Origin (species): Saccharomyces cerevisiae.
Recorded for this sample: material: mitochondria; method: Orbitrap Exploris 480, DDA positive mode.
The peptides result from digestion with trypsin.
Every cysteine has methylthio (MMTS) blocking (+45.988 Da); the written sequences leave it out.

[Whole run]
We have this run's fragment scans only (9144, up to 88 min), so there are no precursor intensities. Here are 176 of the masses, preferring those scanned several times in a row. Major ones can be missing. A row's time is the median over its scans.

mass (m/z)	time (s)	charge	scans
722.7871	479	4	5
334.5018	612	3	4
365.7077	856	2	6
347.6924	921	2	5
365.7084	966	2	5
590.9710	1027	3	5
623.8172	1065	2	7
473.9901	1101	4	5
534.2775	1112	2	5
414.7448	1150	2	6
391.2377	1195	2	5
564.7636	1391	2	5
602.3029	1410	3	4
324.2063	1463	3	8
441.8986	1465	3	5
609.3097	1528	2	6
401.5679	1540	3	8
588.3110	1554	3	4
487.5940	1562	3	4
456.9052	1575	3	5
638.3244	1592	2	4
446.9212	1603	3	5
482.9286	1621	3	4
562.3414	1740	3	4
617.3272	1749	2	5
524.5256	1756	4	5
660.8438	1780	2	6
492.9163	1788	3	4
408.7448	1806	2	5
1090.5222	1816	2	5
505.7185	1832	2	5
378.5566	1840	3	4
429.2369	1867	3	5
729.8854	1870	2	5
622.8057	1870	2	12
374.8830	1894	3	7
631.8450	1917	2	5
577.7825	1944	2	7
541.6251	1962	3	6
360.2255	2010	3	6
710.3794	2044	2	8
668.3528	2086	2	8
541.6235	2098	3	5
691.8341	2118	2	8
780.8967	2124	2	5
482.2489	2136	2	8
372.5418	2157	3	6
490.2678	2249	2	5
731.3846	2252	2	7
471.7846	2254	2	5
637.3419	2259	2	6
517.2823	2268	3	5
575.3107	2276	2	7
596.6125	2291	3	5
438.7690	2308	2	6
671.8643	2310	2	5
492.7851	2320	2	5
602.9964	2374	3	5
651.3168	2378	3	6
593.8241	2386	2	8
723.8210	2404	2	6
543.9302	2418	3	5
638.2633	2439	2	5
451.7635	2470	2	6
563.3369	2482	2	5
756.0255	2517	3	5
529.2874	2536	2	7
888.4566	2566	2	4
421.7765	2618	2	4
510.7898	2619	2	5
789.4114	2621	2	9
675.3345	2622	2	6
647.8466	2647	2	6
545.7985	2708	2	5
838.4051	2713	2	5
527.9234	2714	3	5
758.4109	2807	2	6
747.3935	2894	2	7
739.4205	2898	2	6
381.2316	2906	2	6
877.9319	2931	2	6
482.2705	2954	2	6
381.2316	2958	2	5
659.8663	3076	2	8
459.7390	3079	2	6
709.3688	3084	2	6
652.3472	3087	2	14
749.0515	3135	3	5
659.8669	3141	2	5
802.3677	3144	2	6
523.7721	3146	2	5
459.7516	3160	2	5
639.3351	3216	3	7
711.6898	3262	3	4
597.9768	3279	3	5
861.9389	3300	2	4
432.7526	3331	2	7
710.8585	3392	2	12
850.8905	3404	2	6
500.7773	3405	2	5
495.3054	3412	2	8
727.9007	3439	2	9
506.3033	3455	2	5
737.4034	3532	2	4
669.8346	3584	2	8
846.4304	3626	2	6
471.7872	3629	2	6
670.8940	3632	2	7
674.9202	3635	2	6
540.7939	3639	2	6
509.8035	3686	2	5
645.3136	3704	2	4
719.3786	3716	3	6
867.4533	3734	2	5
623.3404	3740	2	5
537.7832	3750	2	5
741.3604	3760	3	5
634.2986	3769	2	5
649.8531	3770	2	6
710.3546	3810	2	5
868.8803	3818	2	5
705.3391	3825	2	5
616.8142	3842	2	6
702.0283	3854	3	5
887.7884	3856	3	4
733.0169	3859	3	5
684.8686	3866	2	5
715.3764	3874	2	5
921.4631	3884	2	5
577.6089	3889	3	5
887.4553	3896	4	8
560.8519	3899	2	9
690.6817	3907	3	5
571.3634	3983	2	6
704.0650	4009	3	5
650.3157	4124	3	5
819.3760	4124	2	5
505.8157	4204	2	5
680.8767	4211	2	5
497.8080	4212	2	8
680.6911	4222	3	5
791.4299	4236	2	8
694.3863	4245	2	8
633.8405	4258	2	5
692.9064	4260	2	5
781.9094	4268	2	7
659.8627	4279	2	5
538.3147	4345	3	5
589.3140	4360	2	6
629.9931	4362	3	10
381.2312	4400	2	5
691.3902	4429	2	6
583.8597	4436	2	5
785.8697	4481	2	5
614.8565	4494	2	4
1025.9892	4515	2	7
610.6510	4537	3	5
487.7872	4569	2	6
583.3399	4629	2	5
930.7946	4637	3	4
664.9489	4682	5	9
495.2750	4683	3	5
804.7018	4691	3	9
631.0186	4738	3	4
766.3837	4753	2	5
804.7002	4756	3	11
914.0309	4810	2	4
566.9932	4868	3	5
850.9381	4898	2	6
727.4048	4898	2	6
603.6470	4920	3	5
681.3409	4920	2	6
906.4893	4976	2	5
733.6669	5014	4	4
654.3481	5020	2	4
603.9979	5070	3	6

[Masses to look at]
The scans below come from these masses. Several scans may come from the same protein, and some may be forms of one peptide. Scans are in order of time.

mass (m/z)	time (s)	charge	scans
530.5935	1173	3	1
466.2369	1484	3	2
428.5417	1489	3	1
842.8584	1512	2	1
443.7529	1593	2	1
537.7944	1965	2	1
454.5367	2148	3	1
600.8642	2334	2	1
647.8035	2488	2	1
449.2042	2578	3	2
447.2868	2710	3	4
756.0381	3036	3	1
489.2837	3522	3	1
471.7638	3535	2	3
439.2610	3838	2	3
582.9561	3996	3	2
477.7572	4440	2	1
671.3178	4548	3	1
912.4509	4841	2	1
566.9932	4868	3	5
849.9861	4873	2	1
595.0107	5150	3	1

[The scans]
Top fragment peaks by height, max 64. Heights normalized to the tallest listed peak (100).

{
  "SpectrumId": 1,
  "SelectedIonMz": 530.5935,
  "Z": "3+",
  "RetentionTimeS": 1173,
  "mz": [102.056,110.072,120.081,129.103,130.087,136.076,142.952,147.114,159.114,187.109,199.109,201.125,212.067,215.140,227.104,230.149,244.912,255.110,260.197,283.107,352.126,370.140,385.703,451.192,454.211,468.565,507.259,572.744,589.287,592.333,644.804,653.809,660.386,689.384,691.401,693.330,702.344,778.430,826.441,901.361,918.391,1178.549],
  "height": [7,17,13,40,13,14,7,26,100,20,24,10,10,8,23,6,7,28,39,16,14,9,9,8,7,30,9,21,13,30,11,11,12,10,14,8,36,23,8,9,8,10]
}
Top hit: SVPEMGYHADKDLK
Estimated confidence: 0.99
Source protein: Long-chain-fatty-acid--CoA ligase 2 (FAA2, P39518)
Explained peaks: 159.114 = a2; 129.103 = y1-H2O; 260.197 = y2; 702.344 = y12++; 147.114 = y1; 199.109 = PE-CO internal; 227.104 = PE internal; 187.109 = b2; 110.072 = imm. H; 136.076 = imm. Y; 589.287 = y10++; 130.087 = y1-NH3; 653.809 = y11++; 644.804 = y11-H2O++; 689.384 = y6; 451.192 = b8++; 826.441 = y7; 693.330 = y12-H2O++; 102.056 = imm. E

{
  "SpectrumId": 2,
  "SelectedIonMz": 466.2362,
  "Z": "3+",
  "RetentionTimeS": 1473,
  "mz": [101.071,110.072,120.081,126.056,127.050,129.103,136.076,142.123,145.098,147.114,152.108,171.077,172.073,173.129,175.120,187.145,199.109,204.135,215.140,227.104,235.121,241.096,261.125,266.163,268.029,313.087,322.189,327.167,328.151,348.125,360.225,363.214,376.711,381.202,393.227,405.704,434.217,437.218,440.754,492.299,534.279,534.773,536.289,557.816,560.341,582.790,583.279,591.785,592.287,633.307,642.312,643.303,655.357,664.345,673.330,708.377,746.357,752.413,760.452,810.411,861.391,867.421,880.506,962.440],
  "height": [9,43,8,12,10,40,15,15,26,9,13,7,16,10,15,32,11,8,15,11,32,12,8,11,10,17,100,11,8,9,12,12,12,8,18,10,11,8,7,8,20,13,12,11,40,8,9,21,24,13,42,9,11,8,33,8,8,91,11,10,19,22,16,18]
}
Top hit: LTDSLGHHVDFR
Estimated confidence: 0.99
Source protein: Heat shock protein 78, mitochondrial (HSP78, P33416)
Explained peaks: 322.189 = y2; 110.072 = imm. H; 642.312 = y11++; 673.330 = y5; 187.145 = a2; 592.287 = y10++ M+1; 867.421 = y7; 591.785 = y10++; 534.279 = y9++; 175.120 = y1; 215.140 = b2; 633.307 = y11-H2O++; 536.289 = y4; 434.217 = y7++; 810.411 = y6; 405.704 = y6++; 583.279 = y10-NH3++; 120.081 = imm. F; 437.218 = y3; 582.790 = y10-H2O++

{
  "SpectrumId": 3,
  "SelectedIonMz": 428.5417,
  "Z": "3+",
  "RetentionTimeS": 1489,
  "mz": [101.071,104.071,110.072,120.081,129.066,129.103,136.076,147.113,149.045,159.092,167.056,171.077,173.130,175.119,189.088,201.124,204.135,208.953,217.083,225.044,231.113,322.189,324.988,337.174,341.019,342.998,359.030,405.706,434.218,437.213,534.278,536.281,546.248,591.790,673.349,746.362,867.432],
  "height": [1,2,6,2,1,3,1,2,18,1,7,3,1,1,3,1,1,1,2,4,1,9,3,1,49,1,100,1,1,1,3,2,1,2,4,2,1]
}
Relative to scan 2, this peptide measures about 113.08 Da lighter. Shared peaks include that scan's y2, y3, y4, y6++, y7, y7++, y9++ and y10++.
Top hit: TDSLGHHVDFR
Estimated confidence: 0.99
Source protein: Heat shock protein 78, mitochondrial (HSP78, P33416)
Explained peaks: 322.189 = y2; 110.072 = imm. H; 673.349 = y5; 534.278 = y9++; 189.088 = a2; 120.081 = imm. F; 217.083 = b2; 536.281 = y4; 591.790 = y10++; 437.213 = y3; 546.248 = b10-H2O++; 867.432 = y7; 175.119 = y1; 405.706 = y6++; 337.174 = y5++; 434.218 = y7++

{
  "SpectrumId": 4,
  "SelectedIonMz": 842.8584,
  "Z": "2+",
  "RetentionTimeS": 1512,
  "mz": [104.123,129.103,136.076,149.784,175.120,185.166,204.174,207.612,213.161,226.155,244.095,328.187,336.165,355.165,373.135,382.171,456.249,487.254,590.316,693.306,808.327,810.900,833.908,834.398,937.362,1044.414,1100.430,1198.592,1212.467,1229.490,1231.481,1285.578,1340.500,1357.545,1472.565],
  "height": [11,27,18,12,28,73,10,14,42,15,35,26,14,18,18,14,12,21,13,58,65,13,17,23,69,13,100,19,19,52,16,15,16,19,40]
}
Top hit: VLDQEYEDGNSMER
Estimated confidence: 0.99
Source protein: Uncharacterized protein YKL050C (YKL050C, P35736)
Explained peaks: 1100.430 = y9; 185.166 = a2; 937.362 = y8; 808.327 = y7; 693.306 = y6; 1229.490 = y10; 213.161 = b2; 1472.565 = y12; 244.095 = DQ internal; 175.120 = y1; 328.187 = b3; 1212.467 = y10-NH3; 1357.545 = y11; 136.076 = imm. Y; 373.135 = DQE internal; 1340.500 = y11-NH3; 456.249 = b4

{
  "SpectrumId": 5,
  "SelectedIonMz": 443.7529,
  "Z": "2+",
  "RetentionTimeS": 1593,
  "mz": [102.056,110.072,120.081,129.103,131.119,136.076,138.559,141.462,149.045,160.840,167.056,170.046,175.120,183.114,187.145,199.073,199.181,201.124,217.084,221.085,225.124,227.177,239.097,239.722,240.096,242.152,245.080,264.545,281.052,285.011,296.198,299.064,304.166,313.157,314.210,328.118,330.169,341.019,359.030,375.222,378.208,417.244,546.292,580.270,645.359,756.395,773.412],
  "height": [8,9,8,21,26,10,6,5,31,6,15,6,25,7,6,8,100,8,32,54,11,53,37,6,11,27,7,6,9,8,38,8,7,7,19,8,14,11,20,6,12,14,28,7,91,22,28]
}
Top hit: IQVEIER
Estimated confidence: 0.99
Source protein: Uncharacterized protein YKL050C (YKL050C, P35736)
Explained peaks: 645.359 = y5; 773.412 = y6; 546.292 = y4; 242.152 = b2; 175.120 = y1; 756.395 = y6-NH3; 417.244 = y3; 378.208 = y6-H2O++; 225.124 = b2-NH3; 102.056 = imm. E; 304.166 = y2

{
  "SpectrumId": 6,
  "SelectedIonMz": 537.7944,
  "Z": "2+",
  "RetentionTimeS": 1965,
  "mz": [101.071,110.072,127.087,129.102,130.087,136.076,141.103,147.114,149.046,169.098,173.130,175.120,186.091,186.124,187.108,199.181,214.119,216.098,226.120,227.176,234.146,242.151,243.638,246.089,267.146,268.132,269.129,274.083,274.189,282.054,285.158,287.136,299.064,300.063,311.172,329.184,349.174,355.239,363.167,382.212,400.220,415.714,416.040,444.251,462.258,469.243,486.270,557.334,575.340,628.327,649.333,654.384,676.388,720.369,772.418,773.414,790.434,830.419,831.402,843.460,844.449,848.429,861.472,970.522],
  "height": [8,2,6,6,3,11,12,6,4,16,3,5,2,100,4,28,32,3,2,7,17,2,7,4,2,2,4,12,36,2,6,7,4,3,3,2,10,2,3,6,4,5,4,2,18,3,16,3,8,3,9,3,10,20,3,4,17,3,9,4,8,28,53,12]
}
Top hit: NVANTILDSK
Estimated confidence: 0.99
Source protein: Long-chain-fatty-acid--CoA ligase 2 (FAA2, P39518)
Explained peaks: 186.124 = a2; 861.472 = y8; 214.119 = b2; 199.181 = IL-CO internal; 462.258 = y4; 234.146 = y2; 790.434 = y7; 349.174 = y3; 676.388 = y6; 575.340 = y5; 844.449 = y8-NH3; 227.176 = IL internal; 287.136 = ANT internal; 129.102 = y1-H2O; 285.158 = b3; 147.114 = y1; 400.220 = ANTI internal; 843.460 = y8-H2O; 773.414 = y7-NH3; 311.172 = NTI-H2O internal; 772.418 = y7-H2O; 216.098 = NT internal; 130.087 = y1-NH3; 557.334 = y5-H2O; 444.251 = y4-H2O; 329.184 = NTI internal; 267.146 = b3-H2O; 268.132 = b3-NH3

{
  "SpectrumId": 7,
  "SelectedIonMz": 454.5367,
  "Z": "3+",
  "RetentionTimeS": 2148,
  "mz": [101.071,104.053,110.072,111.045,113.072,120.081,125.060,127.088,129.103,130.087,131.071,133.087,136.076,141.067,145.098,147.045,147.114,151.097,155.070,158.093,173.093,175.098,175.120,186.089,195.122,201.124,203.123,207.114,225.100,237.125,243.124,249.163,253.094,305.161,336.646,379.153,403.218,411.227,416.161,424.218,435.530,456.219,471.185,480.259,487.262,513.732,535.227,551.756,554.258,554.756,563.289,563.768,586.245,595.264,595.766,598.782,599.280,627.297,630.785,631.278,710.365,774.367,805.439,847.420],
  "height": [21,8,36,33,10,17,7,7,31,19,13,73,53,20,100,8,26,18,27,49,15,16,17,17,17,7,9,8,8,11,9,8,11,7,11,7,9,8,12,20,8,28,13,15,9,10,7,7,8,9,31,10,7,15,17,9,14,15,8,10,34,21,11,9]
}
Top hit: TAYDHFM(+15.99)FSAR
Estimated confidence: 0.99
Source protein: Long-chain-fatty-acid--CoA ligase 2 (FAA2, P39518)
Explained peaks: 145.098 = a2; 136.076 = imm. Y; 158.093 = y1-NH3; 110.072 = imm. H; 710.365 = y6-CH4SO; 456.219 = y7++; 774.367 = y6; 424.218 = y7-CH4SO++; 595.766 = y9++ M+1; 175.120 = y1; 120.081 = imm. F; 173.093 = b2; 627.297 = y5; 595.264 = y9++; 480.259 = y4; 599.280 = y10-CH4SO++ M+1; 416.161 = YDH internal; 513.732 = y8++; 598.782 = y10-CH4SO++; 104.053 = imm. M; 630.785 = y10++

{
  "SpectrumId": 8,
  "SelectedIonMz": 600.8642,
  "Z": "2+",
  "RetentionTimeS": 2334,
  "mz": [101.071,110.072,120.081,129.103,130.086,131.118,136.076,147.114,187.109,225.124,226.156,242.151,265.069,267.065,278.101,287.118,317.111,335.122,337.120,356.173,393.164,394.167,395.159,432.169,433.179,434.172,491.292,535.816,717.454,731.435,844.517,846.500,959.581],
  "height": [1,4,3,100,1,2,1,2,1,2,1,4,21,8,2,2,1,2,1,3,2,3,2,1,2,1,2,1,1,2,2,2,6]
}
Top hit: IQIELESLKK
Estimated confidence: 0.90
Source protein: Heat shock protein 78, mitochondrial (HSP78, P33416)
Explained peaks: 129.103 = y1-H2O; 959.581 = y8; 242.151 = b2; 846.500 = y7; 147.114 = y1; 225.124 = b2-NH3; 101.071 = imm. Q; 535.816 = y9-NH3++; 130.086 = y1-NH3; 717.454 = y6

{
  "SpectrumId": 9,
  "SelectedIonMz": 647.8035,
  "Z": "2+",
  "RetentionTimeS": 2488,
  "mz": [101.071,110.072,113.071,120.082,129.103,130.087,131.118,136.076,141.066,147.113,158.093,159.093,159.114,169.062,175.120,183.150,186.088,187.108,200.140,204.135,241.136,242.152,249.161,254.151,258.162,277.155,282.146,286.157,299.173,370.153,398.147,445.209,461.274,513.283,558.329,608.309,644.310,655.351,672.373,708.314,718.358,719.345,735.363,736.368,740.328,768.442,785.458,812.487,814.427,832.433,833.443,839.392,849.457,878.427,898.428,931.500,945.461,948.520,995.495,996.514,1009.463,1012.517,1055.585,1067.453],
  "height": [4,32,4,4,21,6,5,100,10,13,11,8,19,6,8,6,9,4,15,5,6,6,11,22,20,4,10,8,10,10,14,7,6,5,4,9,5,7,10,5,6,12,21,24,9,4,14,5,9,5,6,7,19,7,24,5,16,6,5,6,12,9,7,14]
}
Top hit: WVMGLSNGQM(+15.99)R
Estimated confidence: 0.90
Source protein: Uncharacterized ABC transporter ATP-binding protein YDR061W (YDR061W, Q12298)
Explained peaks: 258.162 = a2; 945.461 = y9-CH4SO; 1009.463 = y9; 158.093 = y1-NH3; 814.427 = y8-CH4SO; 175.120 = y1; 159.093 = imm. W; 286.157 = b2; 878.427 = y8; 708.314 = y6; 101.071 = imm. Q

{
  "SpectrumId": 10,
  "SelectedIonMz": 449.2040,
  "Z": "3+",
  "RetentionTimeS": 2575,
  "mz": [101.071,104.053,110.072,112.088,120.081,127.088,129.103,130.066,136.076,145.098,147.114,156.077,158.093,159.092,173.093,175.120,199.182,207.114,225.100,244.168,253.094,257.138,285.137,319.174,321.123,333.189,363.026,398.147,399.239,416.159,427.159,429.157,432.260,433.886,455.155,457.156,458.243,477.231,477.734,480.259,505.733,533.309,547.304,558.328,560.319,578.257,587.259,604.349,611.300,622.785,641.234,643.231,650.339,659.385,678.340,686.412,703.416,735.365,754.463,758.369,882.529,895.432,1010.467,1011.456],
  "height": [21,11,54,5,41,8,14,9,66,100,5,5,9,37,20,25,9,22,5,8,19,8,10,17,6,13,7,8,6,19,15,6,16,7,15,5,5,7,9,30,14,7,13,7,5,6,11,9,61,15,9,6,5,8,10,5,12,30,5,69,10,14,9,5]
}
Against scan 7, this peptide measures about 16.00 Da lighter. Shared peaks include scan 7's b2, y1 and y4. Moved by the same mass, divided by the ion's charge: scan 7's y5 to 611.300, y6 to 758.369, y8++ to 505.733, y9++ to 587.259, y10++ to 622.785.
Top hit: TAYDHFMFSAR
Estimated confidence: 0.99
Source protein: Long-chain-fatty-acid--CoA ligase 2 (FAA2, P39518)
Explained peaks: 145.098 = a2; 758.369 = y6; 136.076 = imm. Y; 611.300 = y5; 110.072 = imm. H; 120.081 = imm. F; 480.259 = y4; 175.120 = y1; 173.093 = b2; 253.094 = DH internal; 416.159 = YDH internal; 622.785 = y10++; 895.432 = y7; 505.733 = y8++; 333.189 = y3; 104.053 = imm. M; 587.259 = y9++; 285.137 = HF internal; 158.093 = y1-NH3; 1010.467 = y8; 578.257 = y9-H2O++; 112.088 = imm. R-NH3; 225.100 = DH-CO internal

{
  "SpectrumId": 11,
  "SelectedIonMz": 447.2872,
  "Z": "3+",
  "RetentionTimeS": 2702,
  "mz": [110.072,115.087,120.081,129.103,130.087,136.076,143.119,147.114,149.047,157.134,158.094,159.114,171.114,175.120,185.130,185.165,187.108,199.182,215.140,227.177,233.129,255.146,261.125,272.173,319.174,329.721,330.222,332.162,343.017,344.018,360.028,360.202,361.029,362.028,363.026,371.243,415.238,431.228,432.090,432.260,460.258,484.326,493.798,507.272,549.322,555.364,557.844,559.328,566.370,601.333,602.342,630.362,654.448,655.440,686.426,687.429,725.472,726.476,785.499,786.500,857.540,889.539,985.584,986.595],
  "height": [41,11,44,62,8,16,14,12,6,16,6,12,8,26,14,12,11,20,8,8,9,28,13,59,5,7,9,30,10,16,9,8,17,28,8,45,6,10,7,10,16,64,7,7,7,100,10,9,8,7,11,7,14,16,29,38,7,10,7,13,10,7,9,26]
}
Top hit: ILKPYAVALVPR
Estimated confidence: 0.99
Source protein: Long-chain-fatty-acid--CoA ligase 2 (FAA2, P39518)
Explained peaks: 555.364 = y5; 484.326 = y4; 272.173 = y2; 371.243 = y3; 332.162 = PYA internal; 686.426 = b6; 255.146 = y2-NH3; 175.120 = y1; 199.182 = a2; 136.076 = imm. Y; 460.258 = KPYA internal; 431.228 = PYAV internal; 985.584 = y9; 227.177 = b2; 725.472 = y7; 785.499 = b7; 158.094 = y1-NH3

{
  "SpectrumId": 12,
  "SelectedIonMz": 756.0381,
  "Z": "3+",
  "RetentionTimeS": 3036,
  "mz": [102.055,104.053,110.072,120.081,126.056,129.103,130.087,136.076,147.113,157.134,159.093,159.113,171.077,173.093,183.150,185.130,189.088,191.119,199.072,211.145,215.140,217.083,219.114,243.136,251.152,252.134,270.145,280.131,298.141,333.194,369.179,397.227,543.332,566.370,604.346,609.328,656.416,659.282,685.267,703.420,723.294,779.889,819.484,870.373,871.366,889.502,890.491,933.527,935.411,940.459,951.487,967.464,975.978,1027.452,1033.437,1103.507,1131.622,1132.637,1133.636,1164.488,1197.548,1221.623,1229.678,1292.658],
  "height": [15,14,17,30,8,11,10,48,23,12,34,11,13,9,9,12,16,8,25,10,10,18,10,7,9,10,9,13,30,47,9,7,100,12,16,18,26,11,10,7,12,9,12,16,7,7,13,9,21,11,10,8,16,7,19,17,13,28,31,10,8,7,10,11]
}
Top hit: ESVATGYHEASSNNYLPIWK
Estimated confidence: 0.90
Source protein: Uncharacterized ABC transporter ATP-binding protein YDR061W (YDR061W, Q12298)
Explained peaks: 543.332 = y4; 136.076 = imm. Y; 333.194 = y2; 159.093 = imm. W; 298.141 = b3-H2O; 656.416 = y5; 199.072 = b2-H2O; 147.113 = y1; 217.083 = b2; 110.072 = imm. H; 189.088 = a2; 975.978 = y17++; 102.055 = a1; 819.484 = y6; 129.103 = y1-H2O; 940.459 = y16++; 1292.658 = y11; 130.087 = y1-NH3; 211.145 = LP internal; 369.179 = b4-H2O; 183.150 = LP-CO internal; 933.527 = y7; 779.889 = y13++; 173.093 = AT internal; 967.464 = b18++; 1027.452 = b10-H2O; 397.227 = PIW internal; 1221.623 = y10

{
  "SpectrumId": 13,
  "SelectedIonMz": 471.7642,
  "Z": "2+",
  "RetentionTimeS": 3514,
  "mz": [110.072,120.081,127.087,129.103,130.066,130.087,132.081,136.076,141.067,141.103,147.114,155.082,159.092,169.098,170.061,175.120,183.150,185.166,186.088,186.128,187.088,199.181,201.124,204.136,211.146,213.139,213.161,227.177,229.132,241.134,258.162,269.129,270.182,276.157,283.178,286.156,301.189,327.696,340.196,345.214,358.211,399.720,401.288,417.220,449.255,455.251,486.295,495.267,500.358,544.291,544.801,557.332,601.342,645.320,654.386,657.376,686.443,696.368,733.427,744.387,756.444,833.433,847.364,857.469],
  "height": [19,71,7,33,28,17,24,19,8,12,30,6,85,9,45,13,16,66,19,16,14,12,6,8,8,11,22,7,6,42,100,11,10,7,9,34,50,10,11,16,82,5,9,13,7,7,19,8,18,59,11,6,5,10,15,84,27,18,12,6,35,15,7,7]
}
Top hit: WVIWGPGK
Estimated confidence: 0.99
Source protein: Uncharacterized ABC transporter ATP-binding protein YDR061W (YDR061W, Q12298)
Explained peaks: 258.162 = a2; 159.092 = imm. W; 657.376 = y6; 358.211 = y4; 185.166 = VI-CO internal; 544.291 = y5; 301.189 = y3; 756.444 = y7; 286.156 = b2; 129.103 = y1-H2O; 147.114 = y1; 213.161 = VI internal; 130.087 = y1-NH3; 283.178 = y3-H2O; 204.136 = y2; 127.087 = GP-CO internal; 155.082 = GP internal

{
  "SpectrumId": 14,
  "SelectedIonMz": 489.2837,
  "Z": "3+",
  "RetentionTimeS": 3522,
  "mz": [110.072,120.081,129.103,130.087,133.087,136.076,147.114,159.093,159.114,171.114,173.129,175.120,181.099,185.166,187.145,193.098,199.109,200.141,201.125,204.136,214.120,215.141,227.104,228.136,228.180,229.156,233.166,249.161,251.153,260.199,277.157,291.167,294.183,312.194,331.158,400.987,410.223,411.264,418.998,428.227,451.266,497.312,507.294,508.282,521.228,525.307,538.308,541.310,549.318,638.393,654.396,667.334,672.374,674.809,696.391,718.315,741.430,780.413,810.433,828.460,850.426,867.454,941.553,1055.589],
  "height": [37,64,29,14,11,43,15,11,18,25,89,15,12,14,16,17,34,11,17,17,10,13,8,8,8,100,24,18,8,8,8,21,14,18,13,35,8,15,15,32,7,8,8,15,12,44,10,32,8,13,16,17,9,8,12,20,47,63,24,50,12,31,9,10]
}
Top hit: PTIVNISSILHSGK
Estimated confidence: 0.99
Source protein: 3-oxoacyl-[acyl-carrier-protein] reductase (OAR1, P35731)
Explained peaks: 828.460 = y8; 741.430 = y7; 525.307 = b5; 110.072 = imm. H; 199.109 = b2; 428.227 = y4; 541.310 = y5; 129.103 = y1-H2O; 171.114 = a2; 291.167 = y3; 312.194 = b3; 204.136 = y2; 654.396 = y6; 147.114 = y1; 411.264 = b4; 508.282 = b5-NH3; 294.183 = b3-H2O; 130.087 = y1-NH3; 638.393 = b6; 181.099 = b2-H2O; 1055.589 = y10; 941.553 = y9; 507.294 = b5-H2O; 410.223 = y4-H2O; 497.312 = a5; 451.266 = SILH internal

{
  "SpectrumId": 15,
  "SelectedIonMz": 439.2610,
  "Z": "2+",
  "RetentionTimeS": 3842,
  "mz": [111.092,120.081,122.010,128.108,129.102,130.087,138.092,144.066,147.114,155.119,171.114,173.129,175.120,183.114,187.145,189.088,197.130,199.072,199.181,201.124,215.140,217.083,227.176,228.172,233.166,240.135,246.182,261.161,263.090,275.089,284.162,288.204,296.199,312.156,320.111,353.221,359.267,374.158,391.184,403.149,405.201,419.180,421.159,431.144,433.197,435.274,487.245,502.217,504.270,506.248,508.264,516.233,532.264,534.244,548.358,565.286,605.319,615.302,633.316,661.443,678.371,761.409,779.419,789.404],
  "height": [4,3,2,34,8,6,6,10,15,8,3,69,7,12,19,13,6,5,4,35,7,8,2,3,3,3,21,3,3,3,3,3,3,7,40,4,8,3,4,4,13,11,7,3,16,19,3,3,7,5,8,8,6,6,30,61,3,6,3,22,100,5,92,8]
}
Top hit: DTLLFLR
Estimated confidence: 0.90
Source protein: Long-chain-fatty-acid--CoA ligase 2 (FAA2, P39518)
Explained peaks: 548.358 = y4; 661.443 = y5; 435.274 = y3; 189.088 = a2; 217.083 = b2; 175.120 = y1; 312.156 = b3-H2O; 199.072 = b2-H2O; 288.204 = y2; 120.081 = imm. F

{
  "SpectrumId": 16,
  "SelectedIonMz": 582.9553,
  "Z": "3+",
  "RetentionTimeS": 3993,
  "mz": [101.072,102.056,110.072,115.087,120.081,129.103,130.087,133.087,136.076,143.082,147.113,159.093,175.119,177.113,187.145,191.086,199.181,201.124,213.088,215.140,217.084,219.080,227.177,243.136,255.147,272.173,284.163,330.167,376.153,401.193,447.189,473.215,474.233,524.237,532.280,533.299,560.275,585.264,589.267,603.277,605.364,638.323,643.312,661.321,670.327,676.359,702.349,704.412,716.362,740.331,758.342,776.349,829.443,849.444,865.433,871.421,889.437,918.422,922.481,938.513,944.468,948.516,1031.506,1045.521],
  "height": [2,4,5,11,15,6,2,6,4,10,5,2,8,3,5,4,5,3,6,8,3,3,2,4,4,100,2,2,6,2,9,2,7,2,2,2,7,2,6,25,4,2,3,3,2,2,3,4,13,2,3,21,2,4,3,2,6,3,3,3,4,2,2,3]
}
Top hit: AAPDYALTDLIESDPR
Estimated confidence: 0.99
Source protein: Long-chain-fatty-acid--CoA ligase 2 (FAA2, P39518)
Explained peaks: 272.173 = y2; 603.277 = y5; 716.362 = y6; 115.087 = a2; 143.082 = b2; 447.189 = APDY internal; 175.119 = y1; 215.140 = LT internal; 560.275 = PDYAL internal; 474.233 = y4; 376.153 = PDY internal; 213.088 = PD internal; 589.267 = b6; 199.181 = LI-CO internal; 187.145 = LT-CO internal; 243.136 = IE internal; 944.468 = y8; 136.076 = imm. Y; 255.147 = y2-NH3; 102.056 = imm. E; 918.422 = b9; 661.321 = PDYALT internal; 217.084 = TD internal; 1045.521 = y9; 702.349 = b7; 227.177 = LI internal; 829.443 = y7; 330.167 = LTD internal; 1031.506 = b10; 585.264 = y5-H2O

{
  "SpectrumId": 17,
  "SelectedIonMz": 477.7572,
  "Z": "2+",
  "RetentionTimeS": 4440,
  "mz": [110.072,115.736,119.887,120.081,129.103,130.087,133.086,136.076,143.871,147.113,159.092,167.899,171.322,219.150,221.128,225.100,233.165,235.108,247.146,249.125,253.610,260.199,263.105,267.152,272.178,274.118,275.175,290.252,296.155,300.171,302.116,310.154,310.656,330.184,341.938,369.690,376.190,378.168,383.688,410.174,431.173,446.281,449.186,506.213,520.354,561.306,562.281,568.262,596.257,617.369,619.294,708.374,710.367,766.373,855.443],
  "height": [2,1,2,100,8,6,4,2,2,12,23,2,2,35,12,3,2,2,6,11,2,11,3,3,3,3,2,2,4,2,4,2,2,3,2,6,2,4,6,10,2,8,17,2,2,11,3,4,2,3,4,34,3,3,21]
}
Top hit: VFFDWIK
Estimated confidence: 0.99
Source protein: Rotenone-insensitive NADH-ubiquinone oxidoreductase, mitochondrial (NDI1, P32340)
Explained peaks: 120.081 = imm. F; 219.150 = a2; 708.374 = y5; 159.092 = imm. W; 855.443 = y6; 449.186 = FDW internal; 147.113 = y1; 561.306 = y4; 260.199 = y2; 410.174 = FFD internal; 129.103 = y1-H2O; 446.281 = y3; 130.087 = y1-NH3; 247.146 = b2; 302.116 = DW internal; 272.178 = WI-CO internal; 263.105 = FD internal; 274.118 = DW-CO internal; 235.108 = FD-CO internal; 596.257 = FFDW internal; 300.171 = WI internal

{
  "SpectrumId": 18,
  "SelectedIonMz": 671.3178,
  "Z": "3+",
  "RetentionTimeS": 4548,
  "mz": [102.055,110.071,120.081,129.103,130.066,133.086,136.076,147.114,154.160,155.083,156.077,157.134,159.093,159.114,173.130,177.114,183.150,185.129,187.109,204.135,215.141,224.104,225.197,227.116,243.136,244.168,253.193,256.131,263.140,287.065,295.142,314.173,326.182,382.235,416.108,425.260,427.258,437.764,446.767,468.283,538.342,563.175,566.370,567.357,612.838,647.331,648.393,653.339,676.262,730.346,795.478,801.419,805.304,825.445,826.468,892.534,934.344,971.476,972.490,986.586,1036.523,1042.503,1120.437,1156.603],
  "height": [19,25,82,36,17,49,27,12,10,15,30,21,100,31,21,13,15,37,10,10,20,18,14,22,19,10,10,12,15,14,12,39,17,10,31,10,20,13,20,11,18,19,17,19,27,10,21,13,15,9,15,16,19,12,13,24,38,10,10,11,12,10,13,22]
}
Top hit: CHEFLEEWPGTVLVVAH
Estimated confidence: 0.99
Source protein: Uncharacterized ABC transporter ATP-binding protein YDR061W (YDR061W, Q12298)
Explained peaks: 159.093 = imm. W; 120.081 = imm. F; 934.344 = b7; 416.108 = b3; 156.077 = y1; 110.071 = imm. H; 892.534 = y9; 227.116 = y2; 446.767 = y9++; 563.175 = b4; 102.055 = imm. E; 567.357 = PGTVLV internal; 805.304 = b6; 538.342 = y5; 326.182 = y3; 795.478 = y8; 676.262 = b5; 287.065 = b2; 437.764 = y9-H2O++; 1120.437 = b8; 256.131 = PGT internal; 468.283 = PGTVL internal; 425.260 = y4

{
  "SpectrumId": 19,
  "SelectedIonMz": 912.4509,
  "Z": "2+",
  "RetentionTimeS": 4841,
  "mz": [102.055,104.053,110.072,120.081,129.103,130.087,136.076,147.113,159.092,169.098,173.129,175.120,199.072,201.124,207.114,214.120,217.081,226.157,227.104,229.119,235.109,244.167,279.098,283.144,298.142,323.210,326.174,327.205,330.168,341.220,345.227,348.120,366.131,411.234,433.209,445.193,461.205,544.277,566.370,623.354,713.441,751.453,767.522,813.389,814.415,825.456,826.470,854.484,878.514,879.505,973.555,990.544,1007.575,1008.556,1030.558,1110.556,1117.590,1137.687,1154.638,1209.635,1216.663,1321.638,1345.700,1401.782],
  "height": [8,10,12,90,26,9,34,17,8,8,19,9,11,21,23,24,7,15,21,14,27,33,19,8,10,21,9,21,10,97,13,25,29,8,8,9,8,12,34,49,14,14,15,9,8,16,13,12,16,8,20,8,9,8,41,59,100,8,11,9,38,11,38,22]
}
Top hit: YDSIEVSGGCPIVIGLR
Estimated confidence: 0.99
Source protein: Uncharacterized ABC transporter ATP-binding protein YDR061W (YDR061W, Q12298)
Explained peaks: 1117.590 = y11; 1030.558 = y10; 1216.663 = y12; 1345.700 = y13; 136.076 = imm. Y; 366.131 = b3; 348.120 = b3-H2O; 279.098 = b2; 767.522 = y7; 345.227 = y3; 330.168 = SIE internal; 175.120 = y1; 445.193 = DSIE internal; 461.205 = b4-H2O; 102.055 = imm. E

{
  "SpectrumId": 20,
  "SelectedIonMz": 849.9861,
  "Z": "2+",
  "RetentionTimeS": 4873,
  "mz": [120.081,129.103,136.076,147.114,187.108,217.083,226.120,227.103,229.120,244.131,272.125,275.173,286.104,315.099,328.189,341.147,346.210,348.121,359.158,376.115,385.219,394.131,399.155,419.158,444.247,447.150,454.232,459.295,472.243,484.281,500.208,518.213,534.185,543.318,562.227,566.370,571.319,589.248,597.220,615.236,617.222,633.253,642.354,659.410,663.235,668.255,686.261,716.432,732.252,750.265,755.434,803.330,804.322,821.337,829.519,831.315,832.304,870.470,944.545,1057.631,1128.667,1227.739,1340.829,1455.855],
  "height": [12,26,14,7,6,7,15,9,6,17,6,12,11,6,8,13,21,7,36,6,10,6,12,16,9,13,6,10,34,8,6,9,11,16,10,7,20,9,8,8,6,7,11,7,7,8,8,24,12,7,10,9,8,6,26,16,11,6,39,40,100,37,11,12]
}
Top hit: DKDLVALDLGSLIAGAK
Estimated confidence: 0.99
Source protein: Heat shock protein 78, mitochondrial (HSP78, P33416)
Explained peaks: 1128.667 = y12; 1057.631 = y11; 944.545 = y10; 1227.739 = y13; 359.158 = b3; 472.243 = b4; 829.519 = y9; 129.103 = y1-H2O; 716.432 = y8; 346.210 = y4; 244.131 = b2; 226.120 = b2-H2O; 341.147 = b3-H2O; 1455.855 = y15; 275.173 = y3; 642.354 = b6; 1340.829 = y14; 755.434 = b7; 459.295 = y5; 227.103 = b2-NH3; 444.247 = a4; 328.189 = DLV internal; 659.410 = y7; 147.114 = y1; 870.470 = b8; 229.120 = DL internal; 454.232 = b4-H2O

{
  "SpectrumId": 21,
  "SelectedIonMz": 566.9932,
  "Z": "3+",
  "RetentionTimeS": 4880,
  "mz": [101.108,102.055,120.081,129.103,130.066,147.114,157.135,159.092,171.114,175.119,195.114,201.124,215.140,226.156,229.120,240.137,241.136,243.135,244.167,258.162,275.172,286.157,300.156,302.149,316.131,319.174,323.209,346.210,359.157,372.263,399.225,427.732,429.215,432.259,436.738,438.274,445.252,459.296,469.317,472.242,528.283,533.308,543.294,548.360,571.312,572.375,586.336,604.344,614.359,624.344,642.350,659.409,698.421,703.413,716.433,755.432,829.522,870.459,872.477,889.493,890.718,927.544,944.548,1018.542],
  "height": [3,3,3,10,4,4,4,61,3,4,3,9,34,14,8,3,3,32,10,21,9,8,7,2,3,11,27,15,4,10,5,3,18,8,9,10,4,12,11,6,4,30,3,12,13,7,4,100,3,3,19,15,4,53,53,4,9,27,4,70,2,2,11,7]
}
Same neutral mass as scan 20, at another charge and at about the same time. Recurring here: that scan's y1, y3, y4, y5, y7, y8, y9 and y10.
Top hit: DKDLVALDLGSLIAGAK
Estimated confidence: 0.99
Source protein: Heat shock protein 78, mitochondrial (HSP78, P33416)
Explained peaks: 716.433 = y8; 870.459 = b8; 642.350 = b6; 659.409 = y7; 346.210 = y4; 571.312 = b5; 459.296 = y5; 944.548 = y10; 129.103 = y1-H2O; 275.172 = y3; 201.124 = y2-NH3; 829.522 = y9; 286.157 = b5++; 572.375 = y6; 300.156 = ALD internal; 472.242 = b4; 399.225 = DLVA internal; 147.114 = y1; 698.421 = y8-H2O; 755.432 = b7; 359.157 = b3; 101.108 = imm. K; 624.344 = b6-H2O

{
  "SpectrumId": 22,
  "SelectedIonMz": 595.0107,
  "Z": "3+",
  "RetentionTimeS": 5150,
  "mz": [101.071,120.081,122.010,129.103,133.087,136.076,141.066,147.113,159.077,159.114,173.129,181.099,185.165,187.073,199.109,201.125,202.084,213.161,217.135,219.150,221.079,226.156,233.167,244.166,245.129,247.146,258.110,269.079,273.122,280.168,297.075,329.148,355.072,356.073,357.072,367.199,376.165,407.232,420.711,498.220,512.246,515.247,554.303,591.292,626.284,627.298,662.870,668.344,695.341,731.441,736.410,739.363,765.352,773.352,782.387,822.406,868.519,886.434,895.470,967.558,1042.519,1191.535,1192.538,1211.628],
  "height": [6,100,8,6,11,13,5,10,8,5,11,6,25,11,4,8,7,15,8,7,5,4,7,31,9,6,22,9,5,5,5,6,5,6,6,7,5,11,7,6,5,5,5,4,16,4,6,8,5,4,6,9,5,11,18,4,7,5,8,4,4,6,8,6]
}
Top hit: VIVFIDEVHMLLGLGK
Estimated confidence: 0.99
Source protein: Heat shock protein 78, mitochondrial (HSP78, P33416)
Explained peaks: 120.081 = imm. F; 244.166 = y5++; 185.165 = a2; 213.161 = b2; 147.113 = y1; 868.519 = y8; 662.870 = y12++; 1211.628 = y11; 736.410 = y13++; 129.103 = y1-H2O; 159.114 = y3++; 731.441 = y7; 967.558 = y9

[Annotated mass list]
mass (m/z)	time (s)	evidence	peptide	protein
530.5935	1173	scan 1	SVPEMGYHADKDLK	FAA2
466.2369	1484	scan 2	LTDSLGHHVDFR	HSP78
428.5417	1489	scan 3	TDSLGHHVDFR	HSP78
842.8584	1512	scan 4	VLDQEYEDGNSMER	YKL050C
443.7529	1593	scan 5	IQVEIER	YKL050C
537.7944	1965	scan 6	NVANTILDSK	FAA2
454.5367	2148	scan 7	TAYDHFM(+15.99)FSAR	FAA2
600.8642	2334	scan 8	IQIELESLKK	HSP78
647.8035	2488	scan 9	WVMGLSNGQM(+15.99)R	YDR061W
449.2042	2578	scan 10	TAYDHFMFSAR	FAA2
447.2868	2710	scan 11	ILKPYAVALVPR	FAA2
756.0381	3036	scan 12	ESVATGYHEASSNNYLPIWK	YDR061W
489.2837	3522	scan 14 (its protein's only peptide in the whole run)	PTIVNISSILHSGK	OAR1 (rests on one peptide)
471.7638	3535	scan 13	WVIWGPGK	YDR061W
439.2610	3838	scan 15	DTLLFLR	FAA2
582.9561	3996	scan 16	AAPDYALTDLIESDPR	FAA2
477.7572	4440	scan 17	VFFDWIK	NDI1
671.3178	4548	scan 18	CHEFLEEWPGTVLVVAH	YDR061W
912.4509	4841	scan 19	YDSIEVSGGCPIVIGLR	YDR061W
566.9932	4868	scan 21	DKDLVALDLGSLIAGAK	HSP78
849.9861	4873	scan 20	DKDLVALDLGSLIAGAK	HSP78
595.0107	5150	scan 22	VIVFIDEVHMLLGLGK	HSP78

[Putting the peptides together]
- Scans 1, 6, 7, 10, 11, 15 and 16: 6 peptides of Long-chain-fatty-acid--CoA ligase 2 (FAA2, P39518). These scans cover residues 2-17, 94-104, 383-394, 415-424, 474-480 and 526-539 of its 744 residues.
- Scans 2, 3, 8, 20, 21 and 22: 5 peptides of Heat shock protein 78, mitochondrial (HSP78, P33416). These scans cover residues 171-187, 210-225, 357-366 and 635-646 of its 811 residues.
- Scans 4 and 5: 2 peptides of Uncharacterized protein YKL050C (YKL050C, P35736). These scans cover residues 450-463 and 588-594 of its 922 residues.
- Scans 9, 12, 13, 18 and 19: 5 peptides of Uncharacterized ABC transporter ATP-binding protein YDR061W (YDR061W, Q12298). These scans cover residues 42-49, 158-168, 207-223, 408-427 and 496-512 of its 539 residues.